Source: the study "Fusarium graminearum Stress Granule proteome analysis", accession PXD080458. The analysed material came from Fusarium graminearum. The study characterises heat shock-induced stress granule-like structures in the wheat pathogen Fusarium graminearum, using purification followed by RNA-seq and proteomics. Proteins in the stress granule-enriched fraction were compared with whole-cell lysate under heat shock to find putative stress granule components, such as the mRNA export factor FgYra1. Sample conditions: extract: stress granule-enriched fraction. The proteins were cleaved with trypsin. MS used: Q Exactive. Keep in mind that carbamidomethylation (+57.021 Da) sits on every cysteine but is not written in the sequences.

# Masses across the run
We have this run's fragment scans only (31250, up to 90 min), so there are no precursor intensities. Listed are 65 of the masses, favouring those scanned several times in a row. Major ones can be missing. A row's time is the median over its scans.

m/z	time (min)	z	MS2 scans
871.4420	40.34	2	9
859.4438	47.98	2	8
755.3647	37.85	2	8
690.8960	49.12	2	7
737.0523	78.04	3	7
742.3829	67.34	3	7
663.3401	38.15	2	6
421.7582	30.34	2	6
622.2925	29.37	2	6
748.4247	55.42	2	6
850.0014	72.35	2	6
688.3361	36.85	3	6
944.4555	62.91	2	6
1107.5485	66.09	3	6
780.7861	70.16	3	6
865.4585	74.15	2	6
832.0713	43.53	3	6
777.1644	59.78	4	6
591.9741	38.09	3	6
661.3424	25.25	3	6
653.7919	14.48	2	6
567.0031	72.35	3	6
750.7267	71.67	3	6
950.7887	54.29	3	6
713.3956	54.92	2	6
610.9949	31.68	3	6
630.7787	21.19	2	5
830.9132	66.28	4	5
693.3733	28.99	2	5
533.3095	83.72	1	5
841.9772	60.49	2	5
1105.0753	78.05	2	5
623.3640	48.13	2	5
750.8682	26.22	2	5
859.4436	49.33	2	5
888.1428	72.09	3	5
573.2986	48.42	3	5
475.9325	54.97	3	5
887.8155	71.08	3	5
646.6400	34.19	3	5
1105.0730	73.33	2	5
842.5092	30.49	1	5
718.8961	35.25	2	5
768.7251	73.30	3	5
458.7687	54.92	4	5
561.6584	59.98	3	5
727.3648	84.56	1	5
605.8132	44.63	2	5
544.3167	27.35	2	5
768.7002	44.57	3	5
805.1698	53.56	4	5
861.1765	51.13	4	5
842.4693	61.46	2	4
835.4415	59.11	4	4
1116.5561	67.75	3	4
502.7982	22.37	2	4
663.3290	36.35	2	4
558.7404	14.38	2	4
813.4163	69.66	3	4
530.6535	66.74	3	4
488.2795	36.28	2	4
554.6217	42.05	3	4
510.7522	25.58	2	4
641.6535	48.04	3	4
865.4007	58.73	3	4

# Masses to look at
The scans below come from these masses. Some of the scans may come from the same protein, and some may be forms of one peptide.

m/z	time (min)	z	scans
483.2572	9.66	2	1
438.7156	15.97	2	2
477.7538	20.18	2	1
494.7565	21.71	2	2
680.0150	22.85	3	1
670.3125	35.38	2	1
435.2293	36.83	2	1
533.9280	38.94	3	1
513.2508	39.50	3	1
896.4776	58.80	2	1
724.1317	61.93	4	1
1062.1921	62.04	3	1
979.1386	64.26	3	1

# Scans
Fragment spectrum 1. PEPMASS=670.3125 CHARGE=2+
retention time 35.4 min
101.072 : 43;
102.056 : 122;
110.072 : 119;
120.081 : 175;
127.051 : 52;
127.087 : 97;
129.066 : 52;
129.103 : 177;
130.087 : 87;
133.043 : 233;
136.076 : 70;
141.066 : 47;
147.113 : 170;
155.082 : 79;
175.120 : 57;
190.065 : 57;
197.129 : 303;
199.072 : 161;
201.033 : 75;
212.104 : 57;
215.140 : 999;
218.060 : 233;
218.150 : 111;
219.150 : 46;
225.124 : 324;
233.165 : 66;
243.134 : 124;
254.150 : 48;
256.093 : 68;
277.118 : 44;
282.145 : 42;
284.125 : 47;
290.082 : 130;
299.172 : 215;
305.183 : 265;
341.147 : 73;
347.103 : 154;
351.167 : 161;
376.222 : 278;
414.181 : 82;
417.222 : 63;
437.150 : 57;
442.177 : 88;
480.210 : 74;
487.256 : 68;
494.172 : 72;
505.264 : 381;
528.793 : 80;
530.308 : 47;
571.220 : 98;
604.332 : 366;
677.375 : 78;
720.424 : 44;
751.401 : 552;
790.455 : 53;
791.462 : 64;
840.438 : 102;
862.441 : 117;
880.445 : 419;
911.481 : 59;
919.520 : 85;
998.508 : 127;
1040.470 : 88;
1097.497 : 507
Proposed sequence: ELGCEFVEASAK (near certain)
Source protein: Uncharacterized protein (FUG_LOCUS35186, A0A2H3G5E7, Gibberella zeae)
Ions assigned:
- a2, 215.14
- y7, 751.40
- y10, 1097.50
- y8, 880.45
- y5, 505.26
- y6, 604.33
- b2-H2O, 225.12
- y4, 376.22
- y3, 305.18
- immonium C(cam), 133.04
- int GC, 218.06
- y1-H2O, 129.10
- immonium F, 120.08
- y1, 147.11
- int GCE, 347.10
- int CE, 290.08
- b2, 243.13
- a1, 102.06
- y8-H2O, 862.44
- y2, 218.15
- b5-H2O, 571.22
- b4-H2O, 442.18
- y9, 1040.47
- y1-NH3, 130.09
- int GCEF, 494.17
- y5-H2O, 487.26
- int CEF, 437.15
- int GC-CO, 190.07
- int EF, 277.12
- b3-H2O, 282.15

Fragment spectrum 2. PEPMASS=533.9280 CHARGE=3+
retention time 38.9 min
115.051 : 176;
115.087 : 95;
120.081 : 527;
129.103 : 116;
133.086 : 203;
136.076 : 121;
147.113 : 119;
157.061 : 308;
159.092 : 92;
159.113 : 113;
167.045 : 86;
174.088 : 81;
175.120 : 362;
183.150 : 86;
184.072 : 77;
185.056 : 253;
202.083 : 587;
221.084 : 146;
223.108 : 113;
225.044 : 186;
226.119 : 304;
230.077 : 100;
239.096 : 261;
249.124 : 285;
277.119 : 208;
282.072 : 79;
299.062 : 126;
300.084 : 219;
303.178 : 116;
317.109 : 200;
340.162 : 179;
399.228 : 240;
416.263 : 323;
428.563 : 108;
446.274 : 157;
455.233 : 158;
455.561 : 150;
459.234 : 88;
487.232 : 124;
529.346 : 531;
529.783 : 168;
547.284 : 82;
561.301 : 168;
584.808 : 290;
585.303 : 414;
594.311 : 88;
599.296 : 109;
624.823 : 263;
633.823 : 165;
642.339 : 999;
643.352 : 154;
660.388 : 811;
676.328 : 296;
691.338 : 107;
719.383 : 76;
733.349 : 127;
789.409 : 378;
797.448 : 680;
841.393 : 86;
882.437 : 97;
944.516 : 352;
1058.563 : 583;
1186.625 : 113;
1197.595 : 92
Proposed sequence: SNDPQNFHMLLQR (near certain)
Source protein: Uncharacterized protein (FUG_LOCUS431633, A0A2H3FDT8, Gibberella zeae)
Ions assigned:
- y10++, 642.34
- y5, 660.39
- y6, 797.45
- b2, 202.08
- y8, 1058.56
- y4, 529.35
- immonium F, 120.08
- y9-NH3++, 585.30
- y1, 175.12
- y7, 944.52
- y3, 416.26
- int PQ, 226.12
- b2-NH3, 185.06
- y6++, 399.23
- b3-NH3, 300.08
- b3, 317.11
- int PQN, 340.16
- y8++, 529.78
- y10-NH3++, 633.82
- int PQNF, 487.23
- y2, 303.18
- y9, 1186.63
- y10+++, 428.56
- y11-NH3++, 691.34
- int ND, 230.08
- a2, 174.09
- b2-H2O, 184.07
Probably mixed in: FEIDDASLR (2+, m/z 533.27): b2 277.12, y4 446.27, y5 561.30, y6 676.33, y7 789.41

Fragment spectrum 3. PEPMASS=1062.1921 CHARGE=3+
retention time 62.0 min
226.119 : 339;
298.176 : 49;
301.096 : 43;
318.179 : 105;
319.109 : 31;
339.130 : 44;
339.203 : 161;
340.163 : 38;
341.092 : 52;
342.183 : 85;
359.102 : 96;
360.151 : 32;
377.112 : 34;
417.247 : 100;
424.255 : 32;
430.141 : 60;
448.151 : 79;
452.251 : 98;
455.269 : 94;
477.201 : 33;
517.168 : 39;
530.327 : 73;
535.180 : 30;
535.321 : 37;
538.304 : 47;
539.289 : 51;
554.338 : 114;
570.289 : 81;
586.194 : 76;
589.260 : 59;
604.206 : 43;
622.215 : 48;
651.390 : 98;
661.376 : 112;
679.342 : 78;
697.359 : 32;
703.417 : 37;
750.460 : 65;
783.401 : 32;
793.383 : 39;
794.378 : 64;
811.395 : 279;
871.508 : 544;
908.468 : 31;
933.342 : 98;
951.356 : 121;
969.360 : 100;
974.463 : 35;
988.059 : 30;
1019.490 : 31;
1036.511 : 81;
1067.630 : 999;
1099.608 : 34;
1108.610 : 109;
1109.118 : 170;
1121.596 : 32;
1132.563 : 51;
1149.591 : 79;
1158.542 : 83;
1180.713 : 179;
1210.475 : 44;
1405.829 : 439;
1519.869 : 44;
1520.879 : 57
Proposed sequence: ESCASSPSYPGSPISSANPQLPVPIMLVGNK (near certain)
Source protein: Uncharacterized protein (FUG_LOCUS35186, A0A2H3G5E7, Gibberella zeae)
Ions assigned:
- y10, 1067.63
- y8, 871.51
- y13, 1405.83
- int PQ, 226.12
- y11, 1180.71
- y22++ isotope, 1109.12
- int PQL, 339.20
- b9-H2O, 951.36
- int PIMLV, 554.34
- y6, 661.38
- y22++, 1108.61
- y3, 318.18
- y4, 417.25
- b9, 969.36
- int PVPIML, 651.39
- int PGSPI, 452.25
- b3-H2O, 359.10
- int PIML, 455.27
- int PIM, 342.18
- int PISSAN, 570.29
- b4, 448.15
- y5, 530.33
- b4-H2O, 430.14
- int PSYPGS, 589.26
- y14 isotope, 1520.88
- int SPI, 298.18
- b6, 622.22
- int PVPIM, 538.30
- y14, 1519.87
- b12, 1210.48
- b6-H2O, 604.21
- int SCA-H2O, 301.10
- b5-H2O, 517.17
- int NPQ, 340.16
- int PQLPV, 535.32
- y13++, 703.42
- b3, 377.11
- y22-H2O++, 1099.61
- int SSAN, 360.15
- int SCA, 319.11
- y19++, 988.06
- b5, 535.18

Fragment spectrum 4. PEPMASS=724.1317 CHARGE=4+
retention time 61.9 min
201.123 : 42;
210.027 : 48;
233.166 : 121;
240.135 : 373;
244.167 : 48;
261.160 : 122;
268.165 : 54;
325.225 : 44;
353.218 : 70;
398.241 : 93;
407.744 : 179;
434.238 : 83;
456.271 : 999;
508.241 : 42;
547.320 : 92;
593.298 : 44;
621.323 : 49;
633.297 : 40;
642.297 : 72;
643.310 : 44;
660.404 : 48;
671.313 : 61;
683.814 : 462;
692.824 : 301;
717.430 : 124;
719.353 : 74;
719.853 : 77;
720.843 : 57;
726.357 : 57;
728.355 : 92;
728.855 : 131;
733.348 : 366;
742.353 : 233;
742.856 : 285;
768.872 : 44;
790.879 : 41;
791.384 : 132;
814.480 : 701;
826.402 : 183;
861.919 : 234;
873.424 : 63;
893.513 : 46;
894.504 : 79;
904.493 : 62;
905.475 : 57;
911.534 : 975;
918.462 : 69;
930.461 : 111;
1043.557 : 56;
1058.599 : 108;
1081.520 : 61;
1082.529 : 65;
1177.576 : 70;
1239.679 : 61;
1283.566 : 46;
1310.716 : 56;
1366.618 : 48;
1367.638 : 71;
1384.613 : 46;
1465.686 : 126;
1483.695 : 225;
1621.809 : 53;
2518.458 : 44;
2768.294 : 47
Proposed sequence: FLNDHVFHASDTVPAALFPPGLLSTAR (near certain)
Source protein: Uncharacterized protein (FUG_LOCUS431633, A0A2H3FDT8, Gibberella zeae)
Ions assigned:
- y9++, 456.27
- y9, 911.53
- y8, 814.48
- b12-H2O++, 683.81
- int PAA, 240.14
- b13-H2O++, 733.35
- b12++, 692.82
- b13++ isotope, 742.86
- b16++, 861.92
- b13++, 742.35
- b13, 1483.70
- b15++, 826.40
- y8++, 407.74
- b13-H2O, 1465.69
- y7, 717.43
- b2, 261.16
- a2, 233.17
- y10, 1058.60
- y5, 547.32
- y4, 434.24
- y9-NH3, 894.50
- b11++, 642.30
- int PAAL, 353.22
- b17++, 918.46
- b9 isotope, 1082.53
- b7, 873.42
- b9, 1081.52
- b6, 726.36
- int VPA, 268.17
- y6, 660.40
- b12-H2O, 1366.62
- b11, 1283.57
- b12, 1384.61
- y9-H2O, 893.51
- int TV, 201.12
- b14++, 790.88
- b11-H2O++, 633.30

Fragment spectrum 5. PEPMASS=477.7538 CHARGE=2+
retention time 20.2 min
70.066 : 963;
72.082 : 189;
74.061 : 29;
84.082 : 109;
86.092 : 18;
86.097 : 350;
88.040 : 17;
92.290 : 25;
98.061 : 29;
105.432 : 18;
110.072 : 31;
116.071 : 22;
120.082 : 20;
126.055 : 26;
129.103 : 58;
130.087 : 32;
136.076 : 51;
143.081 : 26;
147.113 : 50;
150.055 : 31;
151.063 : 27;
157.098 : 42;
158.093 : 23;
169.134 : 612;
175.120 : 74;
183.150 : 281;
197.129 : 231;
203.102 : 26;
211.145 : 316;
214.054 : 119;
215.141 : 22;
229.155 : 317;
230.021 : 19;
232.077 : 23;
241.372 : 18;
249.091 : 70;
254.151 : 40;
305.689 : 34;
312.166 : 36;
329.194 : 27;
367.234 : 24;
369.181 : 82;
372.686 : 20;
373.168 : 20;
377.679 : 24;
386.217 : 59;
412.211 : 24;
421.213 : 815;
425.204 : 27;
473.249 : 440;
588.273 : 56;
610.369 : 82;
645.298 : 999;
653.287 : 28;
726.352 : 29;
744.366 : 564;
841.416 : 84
Proposed sequence: LPVGDSGPGR (near certain)
Source protein: Uncharacterized protein (FUG_LOCUS431633, A0A2H3FDT8, Gibberella zeae)
Ions assigned:
- y7, 645.30
- immonium P, 70.07
- y9++, 421.21
- int PV-CO, 169.13
- y8, 744.37
- y5, 473.25
- immonium L/I, 86.10
- b2, 211.15
- a2, 183.15
- int PV, 197.13
- immonium V, 72.08
- y9, 841.42
- int PVGD, 369.18
- y1, 175.12
- y4, 386.22
- int VG-CO, 129.10
- y6, 588.27
- int VG, 157.10
- int PVG, 254.15
- y3-NH3, 312.17
- y8-H2O, 726.35
- y3, 329.19
- b4, 367.23
- y9-H2O++, 412.21
- y1-NH3, 158.09
- y8++, 372.69
- immonium D, 88.04

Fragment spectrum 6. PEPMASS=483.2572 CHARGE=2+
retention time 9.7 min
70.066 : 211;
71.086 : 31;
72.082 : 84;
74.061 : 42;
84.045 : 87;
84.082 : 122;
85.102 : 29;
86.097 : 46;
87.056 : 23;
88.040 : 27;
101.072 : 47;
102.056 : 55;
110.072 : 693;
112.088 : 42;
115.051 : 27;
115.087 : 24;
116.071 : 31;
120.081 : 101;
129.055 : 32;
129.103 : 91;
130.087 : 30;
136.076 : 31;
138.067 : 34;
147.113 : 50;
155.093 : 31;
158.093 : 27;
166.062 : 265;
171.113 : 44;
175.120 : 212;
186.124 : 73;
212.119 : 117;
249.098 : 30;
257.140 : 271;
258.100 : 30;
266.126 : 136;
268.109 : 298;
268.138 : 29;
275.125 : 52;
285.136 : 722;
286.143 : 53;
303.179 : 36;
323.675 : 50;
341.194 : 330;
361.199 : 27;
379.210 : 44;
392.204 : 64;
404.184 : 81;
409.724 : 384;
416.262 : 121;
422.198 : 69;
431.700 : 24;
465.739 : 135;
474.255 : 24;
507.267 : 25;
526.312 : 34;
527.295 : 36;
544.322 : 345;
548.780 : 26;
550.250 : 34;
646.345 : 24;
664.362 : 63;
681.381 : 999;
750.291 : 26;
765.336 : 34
Proposed sequence: FHHQIQR (near certain)
Source protein: Uncharacterized protein (FUG_LOCUS35186, A0A2H3G5E7, Gibberella zeae)
Ions assigned:
- y5, 681.38
- b2, 285.14
- immonium H, 110.07
- y6++, 409.72
- y4, 544.32
- y5++, 341.19
- a2, 257.14
- y1, 175.12
- int HQ, 266.13
- y3, 416.26
- immonium F, 120.08
- immonium Q-NH3, 84.05
- b3-H2O, 404.18
- b3, 422.20
- int HH, 275.13
- immonium Q, 101.07
- immonium L/I, 86.10
- int HQI, 379.21
- immonium R-NH3, 112.09
- y2, 303.18
- y4-NH3, 527.30
- b4, 550.25
- y4-H2O, 526.31
- y1-NH3, 158.09
- int HQIQ, 507.27
- precursor-H2O++, 474.26

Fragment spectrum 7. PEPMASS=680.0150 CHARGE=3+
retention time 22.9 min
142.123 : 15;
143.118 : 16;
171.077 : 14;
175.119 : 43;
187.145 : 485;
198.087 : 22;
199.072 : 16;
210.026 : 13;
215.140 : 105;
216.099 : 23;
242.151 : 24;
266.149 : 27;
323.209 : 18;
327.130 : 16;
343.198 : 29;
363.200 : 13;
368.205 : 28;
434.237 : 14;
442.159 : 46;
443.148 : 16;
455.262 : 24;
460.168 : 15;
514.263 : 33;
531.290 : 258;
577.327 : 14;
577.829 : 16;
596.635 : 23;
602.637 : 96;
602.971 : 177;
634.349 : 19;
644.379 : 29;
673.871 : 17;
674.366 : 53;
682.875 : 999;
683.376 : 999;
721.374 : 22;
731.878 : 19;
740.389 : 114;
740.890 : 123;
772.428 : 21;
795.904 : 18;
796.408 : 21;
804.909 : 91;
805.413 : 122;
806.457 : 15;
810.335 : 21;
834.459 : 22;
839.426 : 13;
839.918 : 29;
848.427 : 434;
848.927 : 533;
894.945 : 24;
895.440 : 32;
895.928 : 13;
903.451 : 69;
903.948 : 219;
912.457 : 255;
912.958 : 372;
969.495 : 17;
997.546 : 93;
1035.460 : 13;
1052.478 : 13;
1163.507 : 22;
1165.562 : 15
Proposed sequence: TLQSEDPNRPQQIPASTR (near certain)
Source protein: Uncharacterized protein (FUG_LOCUS431633, A0A2H3FDT8, Gibberella zeae)
Ions assigned:
- y12++ isotope, 683.38
- y12++, 682.88
- y15++ isotope, 848.93
- a2, 187.15
- y15++, 848.43
- y16++ isotope, 912.96
- y5, 531.29
- y16++, 912.46
- y16-NH3++, 903.95
- y13++ isotope, 740.89
- y14++ isotope, 805.41
- y13++, 740.39
- b2, 215.14
- y9, 997.55
- y14++, 804.91
- y16-H2O++, 903.45
- y12-NH3++, 674.37
- y1, 175.12
- y5-NH3, 514.26
- y15-NH3++, 839.92
- y6, 644.38
- b3, 343.20
- int PNR, 368.21
- y5++, 266.15
- int LQ, 242.15
- int QS, 216.10
- int QS-H2O, 198.09
- int PNRPQQ, 721.37
- y14-H2O++ isotope, 796.41
- y7, 772.43
- y11++, 634.35
- y13-NH3++, 731.88
- y14-H2O++, 795.90
- y12-H2O++, 673.87
- y10++ isotope, 577.83
- int DPN, 327.13
- int QSED, 460.17
- y4, 434.24
- y10++, 577.33
- y3, 363.20
- y15-H2O++, 839.43

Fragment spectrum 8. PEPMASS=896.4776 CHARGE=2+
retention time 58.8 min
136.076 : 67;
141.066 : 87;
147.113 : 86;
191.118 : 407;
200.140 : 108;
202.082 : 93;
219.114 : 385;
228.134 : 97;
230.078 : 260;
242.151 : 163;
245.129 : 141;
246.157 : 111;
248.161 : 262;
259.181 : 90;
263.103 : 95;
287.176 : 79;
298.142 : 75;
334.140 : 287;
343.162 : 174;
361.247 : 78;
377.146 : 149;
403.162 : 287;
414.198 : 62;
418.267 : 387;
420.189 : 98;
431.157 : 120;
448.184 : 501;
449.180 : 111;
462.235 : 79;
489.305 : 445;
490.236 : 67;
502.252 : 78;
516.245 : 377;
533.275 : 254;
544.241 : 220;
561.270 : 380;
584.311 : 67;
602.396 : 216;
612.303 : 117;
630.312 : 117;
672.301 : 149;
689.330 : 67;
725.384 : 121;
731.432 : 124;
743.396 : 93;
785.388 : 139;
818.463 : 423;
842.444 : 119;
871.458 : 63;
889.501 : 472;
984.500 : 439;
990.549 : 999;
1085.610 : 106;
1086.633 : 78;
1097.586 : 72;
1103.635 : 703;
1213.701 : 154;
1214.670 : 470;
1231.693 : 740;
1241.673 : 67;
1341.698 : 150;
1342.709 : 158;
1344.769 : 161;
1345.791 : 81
Proposed sequence: AFDNIQLTASEIAGLTK (near certain)
Source protein: Uncharacterized protein (FUG_LOCUS431633, A0A2H3FDT8, Gibberella zeae)
Ions assigned:
- y10, 990.55
- y12, 1231.69
- y11, 1103.64
- b4, 448.18
- y9, 889.50
- y12-NH3, 1214.67
- y5, 489.31
- y8, 818.46
- a2, 191.12
- y4, 418.27
- b2, 219.11
- b5, 561.27
- b3, 334.14
- y2, 248.16
- int DN, 230.08
- a5, 533.28
- b5-NH3, 544.24
- int DNI, 343.16
- int IQ, 242.15
- y13, 1344.77
- int FDN, 377.15
- b6-NH3, 672.30
- b7-NH3, 785.39
- y7, 731.43
- b4-NH3, 431.16
- int NI-CO, 200.14
- a4, 420.19
- int NI, 228.13
- int FD, 263.10
- int DN-CO, 202.08
- y1, 147.11
- y3, 361.25
- b6, 689.33

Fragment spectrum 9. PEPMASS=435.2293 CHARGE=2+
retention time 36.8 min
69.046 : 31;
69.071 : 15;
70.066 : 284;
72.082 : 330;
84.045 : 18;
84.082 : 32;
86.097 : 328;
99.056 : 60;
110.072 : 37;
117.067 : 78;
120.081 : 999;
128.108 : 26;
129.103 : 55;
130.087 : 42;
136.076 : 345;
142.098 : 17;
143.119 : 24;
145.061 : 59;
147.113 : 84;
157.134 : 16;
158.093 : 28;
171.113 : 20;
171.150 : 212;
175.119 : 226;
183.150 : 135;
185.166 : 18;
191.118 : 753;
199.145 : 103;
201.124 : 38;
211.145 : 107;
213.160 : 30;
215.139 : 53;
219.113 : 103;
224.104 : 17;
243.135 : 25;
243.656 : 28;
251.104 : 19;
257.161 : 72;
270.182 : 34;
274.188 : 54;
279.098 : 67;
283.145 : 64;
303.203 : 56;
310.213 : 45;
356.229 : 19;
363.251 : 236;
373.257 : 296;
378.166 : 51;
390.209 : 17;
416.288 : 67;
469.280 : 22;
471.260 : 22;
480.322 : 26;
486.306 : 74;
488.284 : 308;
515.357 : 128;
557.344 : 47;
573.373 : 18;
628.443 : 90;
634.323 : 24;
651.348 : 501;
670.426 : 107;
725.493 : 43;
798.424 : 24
Proposed sequence: AFYDVVR (near certain)
Source protein: Uncharacterized protein (FUG_LOCUS35186, A0A2H3G5E7, Gibberella zeae)
Ions assigned:
- immonium F, 120.08
- a2, 191.12
- y5, 651.35
- immonium Y, 136.08
- immonium V, 72.08
- y4, 488.28
- y3, 373.26
- y1, 175.12
- int VV-CO, 171.15
- b2, 219.11
- int VV, 199.15
- y2-NH3, 257.16
- int YD, 279.10
- y2, 274.19
- int YDV, 378.17
- y1-NH3, 158.09
- y5-NH3, 634.32
- y6, 798.42
- y4-NH3, 471.26
- int YD-CO, 251.10
- y3-NH3, 356.23

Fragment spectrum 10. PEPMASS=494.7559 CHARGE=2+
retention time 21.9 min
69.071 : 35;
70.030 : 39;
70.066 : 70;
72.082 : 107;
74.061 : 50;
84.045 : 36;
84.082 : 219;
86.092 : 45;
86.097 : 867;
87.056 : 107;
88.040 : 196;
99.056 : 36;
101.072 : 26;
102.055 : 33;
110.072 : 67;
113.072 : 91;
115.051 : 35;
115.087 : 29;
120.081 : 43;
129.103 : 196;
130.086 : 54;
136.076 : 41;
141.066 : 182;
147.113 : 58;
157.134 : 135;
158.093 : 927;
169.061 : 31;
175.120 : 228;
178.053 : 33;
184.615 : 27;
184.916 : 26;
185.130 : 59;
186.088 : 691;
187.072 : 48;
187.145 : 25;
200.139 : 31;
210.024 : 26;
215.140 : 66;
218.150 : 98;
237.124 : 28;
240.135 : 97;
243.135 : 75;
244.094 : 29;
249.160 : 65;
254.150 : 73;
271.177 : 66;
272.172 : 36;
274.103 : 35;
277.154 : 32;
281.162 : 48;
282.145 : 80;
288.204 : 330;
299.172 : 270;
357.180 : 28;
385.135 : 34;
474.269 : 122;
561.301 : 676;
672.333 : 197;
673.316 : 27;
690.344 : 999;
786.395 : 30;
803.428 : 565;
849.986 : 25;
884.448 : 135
Proposed sequence: NAIESGEIR (near certain)
Source protein: Uncharacterized protein (FUG_LOCUS431633, A0A2H3FDT8, Gibberella zeae)
Ions assigned:
- y6, 690.34
- a2, 158.09
- immonium L/I, 86.10
- b2, 186.09
- y5, 561.30
- y7, 803.43
- y2, 288.20
- b3, 299.17
- y1, 175.12
- y6-H2O, 672.33
- int AI-CO, 157.13
- y4, 474.27
- a1, 87.06
- b3-NH3, 282.15
- int IE, 243.14
- int IE-CO, 215.14
- a3, 271.18
- int AI, 185.13
- b3-H2O, 281.16
- int GE, 187.07
- immonium E-H2O, 84.05
- int ESG, 274.10
- immonium E, 102.06
- b2-NH3, 169.06
- y7-NH3, 786.40
- y6-NH3, 673.32

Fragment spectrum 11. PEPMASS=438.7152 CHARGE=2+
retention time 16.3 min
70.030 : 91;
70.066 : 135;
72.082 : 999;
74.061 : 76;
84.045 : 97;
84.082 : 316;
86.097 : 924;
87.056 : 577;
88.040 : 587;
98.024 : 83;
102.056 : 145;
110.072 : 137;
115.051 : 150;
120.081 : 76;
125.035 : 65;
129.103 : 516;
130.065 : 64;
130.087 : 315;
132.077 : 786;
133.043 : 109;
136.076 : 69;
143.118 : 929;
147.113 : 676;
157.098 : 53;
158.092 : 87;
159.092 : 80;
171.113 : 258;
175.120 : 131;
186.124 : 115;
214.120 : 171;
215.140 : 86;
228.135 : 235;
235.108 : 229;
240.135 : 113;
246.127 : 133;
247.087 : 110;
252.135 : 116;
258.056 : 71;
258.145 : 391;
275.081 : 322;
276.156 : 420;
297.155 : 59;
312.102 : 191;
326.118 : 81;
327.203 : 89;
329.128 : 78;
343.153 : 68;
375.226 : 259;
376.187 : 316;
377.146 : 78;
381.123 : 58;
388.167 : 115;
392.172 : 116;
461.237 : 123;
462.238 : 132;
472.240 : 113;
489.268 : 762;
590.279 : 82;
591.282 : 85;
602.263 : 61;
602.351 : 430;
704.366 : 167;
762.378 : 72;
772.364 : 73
Proposed sequence: NCINVEK (near certain)
Source protein: Uncharacterized protein (FUG_LOCUS35186, A0A2H3G5E7, Gibberella zeae)
Ions assigned:
- immonium V, 72.08
- immonium L/I, 86.10
- y4, 489.27
- y1, 147.11
- a1, 87.06
- y1-H2O, 129.10
- y5, 602.35
- y2, 276.16
- y2-H2O, 258.15
- b2, 275.08
- immonium K-NH3, 84.08
- y1-NH3, 130.09
- y3, 375.23
- int IN, 228.14
- int NV, 214.12
- immonium E, 102.06
- b3, 388.17
- int NV-CO, 186.12
- y4-NH3, 472.24
- a2, 247.09
- immonium C(cam), 133.04
- immonium E-H2O, 84.05
- int INV, 327.20
- y6, 762.38
- b2-NH3, 258.06

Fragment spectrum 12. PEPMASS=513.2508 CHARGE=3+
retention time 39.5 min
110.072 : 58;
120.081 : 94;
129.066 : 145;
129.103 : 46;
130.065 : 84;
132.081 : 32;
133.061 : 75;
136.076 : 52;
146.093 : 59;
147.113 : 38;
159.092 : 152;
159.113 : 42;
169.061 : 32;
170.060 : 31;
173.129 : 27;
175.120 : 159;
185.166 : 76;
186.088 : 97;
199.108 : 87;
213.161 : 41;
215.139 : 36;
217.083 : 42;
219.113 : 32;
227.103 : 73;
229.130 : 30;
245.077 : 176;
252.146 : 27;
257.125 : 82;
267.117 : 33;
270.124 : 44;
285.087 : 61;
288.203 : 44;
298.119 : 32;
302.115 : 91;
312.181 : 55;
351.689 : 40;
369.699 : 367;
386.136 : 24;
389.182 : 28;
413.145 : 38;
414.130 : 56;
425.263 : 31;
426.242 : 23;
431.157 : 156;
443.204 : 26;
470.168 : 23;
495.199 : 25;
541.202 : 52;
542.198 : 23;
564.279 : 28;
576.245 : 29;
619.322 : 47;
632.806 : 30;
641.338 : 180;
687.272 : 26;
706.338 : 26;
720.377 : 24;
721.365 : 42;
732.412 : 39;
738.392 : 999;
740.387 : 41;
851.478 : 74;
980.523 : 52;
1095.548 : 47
Proposed sequence: AGQWDEIPESLHR (near certain)
Source protein: Uncharacterized protein (FUG_LOCUS431633, A0A2H3FDT8, Gibberella zeae)
Ions assigned:
- y6, 738.39
- y6++, 369.70
- y5, 641.34
- int DE, 245.08
- y1, 175.12
- int WDE, 431.16
- immonium W, 159.09
- b2, 129.07
- int GQ, 186.09
- int WD, 302.12
- int PE-CO, 199.11
- b3, 257.13
- y7, 851.48
- int PE, 227.10
- immonium H, 110.07
- y2, 312.18
- y8, 980.52
- b5-NH3, 541.20
- y9, 1095.55
- y6-NH3, 721.37
- int ES, 217.08
- int WDE-H2O, 413.15
- y3, 425.26
- a3, 229.13
- y10-NH3++, 632.81
- int PESLH, 564.28
- b4, 443.20
- b6, 687.27
- y6-H2O, 720.38
- y7++, 426.24

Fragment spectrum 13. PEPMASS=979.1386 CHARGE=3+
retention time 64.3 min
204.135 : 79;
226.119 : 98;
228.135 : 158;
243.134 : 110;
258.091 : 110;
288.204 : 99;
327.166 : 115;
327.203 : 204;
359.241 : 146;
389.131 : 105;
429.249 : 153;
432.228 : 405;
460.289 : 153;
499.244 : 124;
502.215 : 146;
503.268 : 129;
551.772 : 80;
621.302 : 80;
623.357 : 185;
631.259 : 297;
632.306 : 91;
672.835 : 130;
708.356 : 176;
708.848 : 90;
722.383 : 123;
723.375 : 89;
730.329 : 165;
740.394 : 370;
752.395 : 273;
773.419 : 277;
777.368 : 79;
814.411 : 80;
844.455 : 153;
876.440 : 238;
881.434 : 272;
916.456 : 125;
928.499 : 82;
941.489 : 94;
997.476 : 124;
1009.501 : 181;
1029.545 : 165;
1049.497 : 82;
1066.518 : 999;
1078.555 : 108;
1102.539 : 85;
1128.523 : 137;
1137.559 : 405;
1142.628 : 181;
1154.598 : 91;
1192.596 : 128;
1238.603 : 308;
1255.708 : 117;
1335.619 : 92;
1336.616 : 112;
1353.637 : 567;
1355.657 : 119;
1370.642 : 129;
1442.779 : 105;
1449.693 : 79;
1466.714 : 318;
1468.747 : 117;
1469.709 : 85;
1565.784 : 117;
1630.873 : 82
Proposed sequence: QVVIDGQPCMLEVLDTAGQEEYTALR (very likely)
Source protein: Uncharacterized protein (FUG_LOCUS35186, A0A2H3G5E7, Gibberella zeae)
Ions assigned:
- y9, 1066.52
- y12, 1353.64
- y10, 1137.56
- b7, 740.39
- y13, 1466.71
- y11, 1238.60
- int PCMLE, 631.26
- y6, 752.40
- y7, 881.43
- b3, 327.20
- y5, 623.36
- y8, 1009.50
- int PCMLEV, 730.33
- b2, 228.14
- y4, 460.29
- int PCML, 502.22
- y3, 359.24
- b10, 1128.52
- b12, 1370.64
- b9, 997.48
- b7-H2O, 722.38
- y14, 1565.78
- y12-NH3, 1336.62
- int LE, 243.13
- int PC, 258.09
- int PCM, 389.13
- y2, 288.20
- int QP, 226.12
- y12-H2O, 1335.62
- b7-NH3, 723.38
- b13, 1469.71
- y9-NH3, 1049.50
- y13-NH3, 1449.69

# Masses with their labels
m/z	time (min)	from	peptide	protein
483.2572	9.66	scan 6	FHHQIQR	Uncharacterized protein (A0A2H3G5E7)
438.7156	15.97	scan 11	NCINVEK	Uncharacterized protein (A0A2H3G5E7)
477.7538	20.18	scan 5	LPVGDSGPGR	Uncharacterized protein (A0A2H3FDT8)
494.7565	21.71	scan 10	NAIESGEIR	Uncharacterized protein (A0A2H3FDT8)
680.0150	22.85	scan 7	TLQSEDPNRPQQIPASTR	Uncharacterized protein (A0A2H3FDT8)
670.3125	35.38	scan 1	ELGCEFVEASAK	Uncharacterized protein (A0A2H3G5E7)
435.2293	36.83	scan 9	AFYDVVR	Uncharacterized protein (A0A2H3G5E7)
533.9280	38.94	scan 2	SNDPQNFHMLLQR	Uncharacterized protein (A0A2H3FDT8)
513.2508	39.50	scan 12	AGQWDEIPESLHR	Uncharacterized protein (A0A2H3FDT8)
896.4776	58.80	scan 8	AFDNIQLTASEIAGLTK	Uncharacterized protein (A0A2H3FDT8)
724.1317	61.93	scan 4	FLNDHVFHASDTVPAALFPPGLLSTAR	Uncharacterized protein (A0A2H3FDT8)
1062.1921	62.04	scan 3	ESCASSPSYPGSPISSANPQLPVPIMLVGNK	Uncharacterized protein (A0A2H3G5E7)
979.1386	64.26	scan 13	QVVIDGQPCMLEVLDTAGQEEYTALR	Uncharacterized protein (A0A2H3G5E7)

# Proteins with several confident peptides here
- Scans 1, 3, 6, 9, 11 and 13: 6 peptides of Uncharacterized protein (FUG_LOCUS35186, A0A2H3G5E7, Gibberella zeae). These scans cover residues 47-72, 100-106, 109-139 and 159-184 of its 235 residues.
- Scans 2, 4, 5, 7, 8, 10 and 12: 7 peptides of Uncharacterized protein (FUG_LOCUS431633, A0A2H3FDT8, Gibberella zeae). These scans cover residues 20-32, 82-98, 202-250, 255-272 and 305-314 of its 320 residues.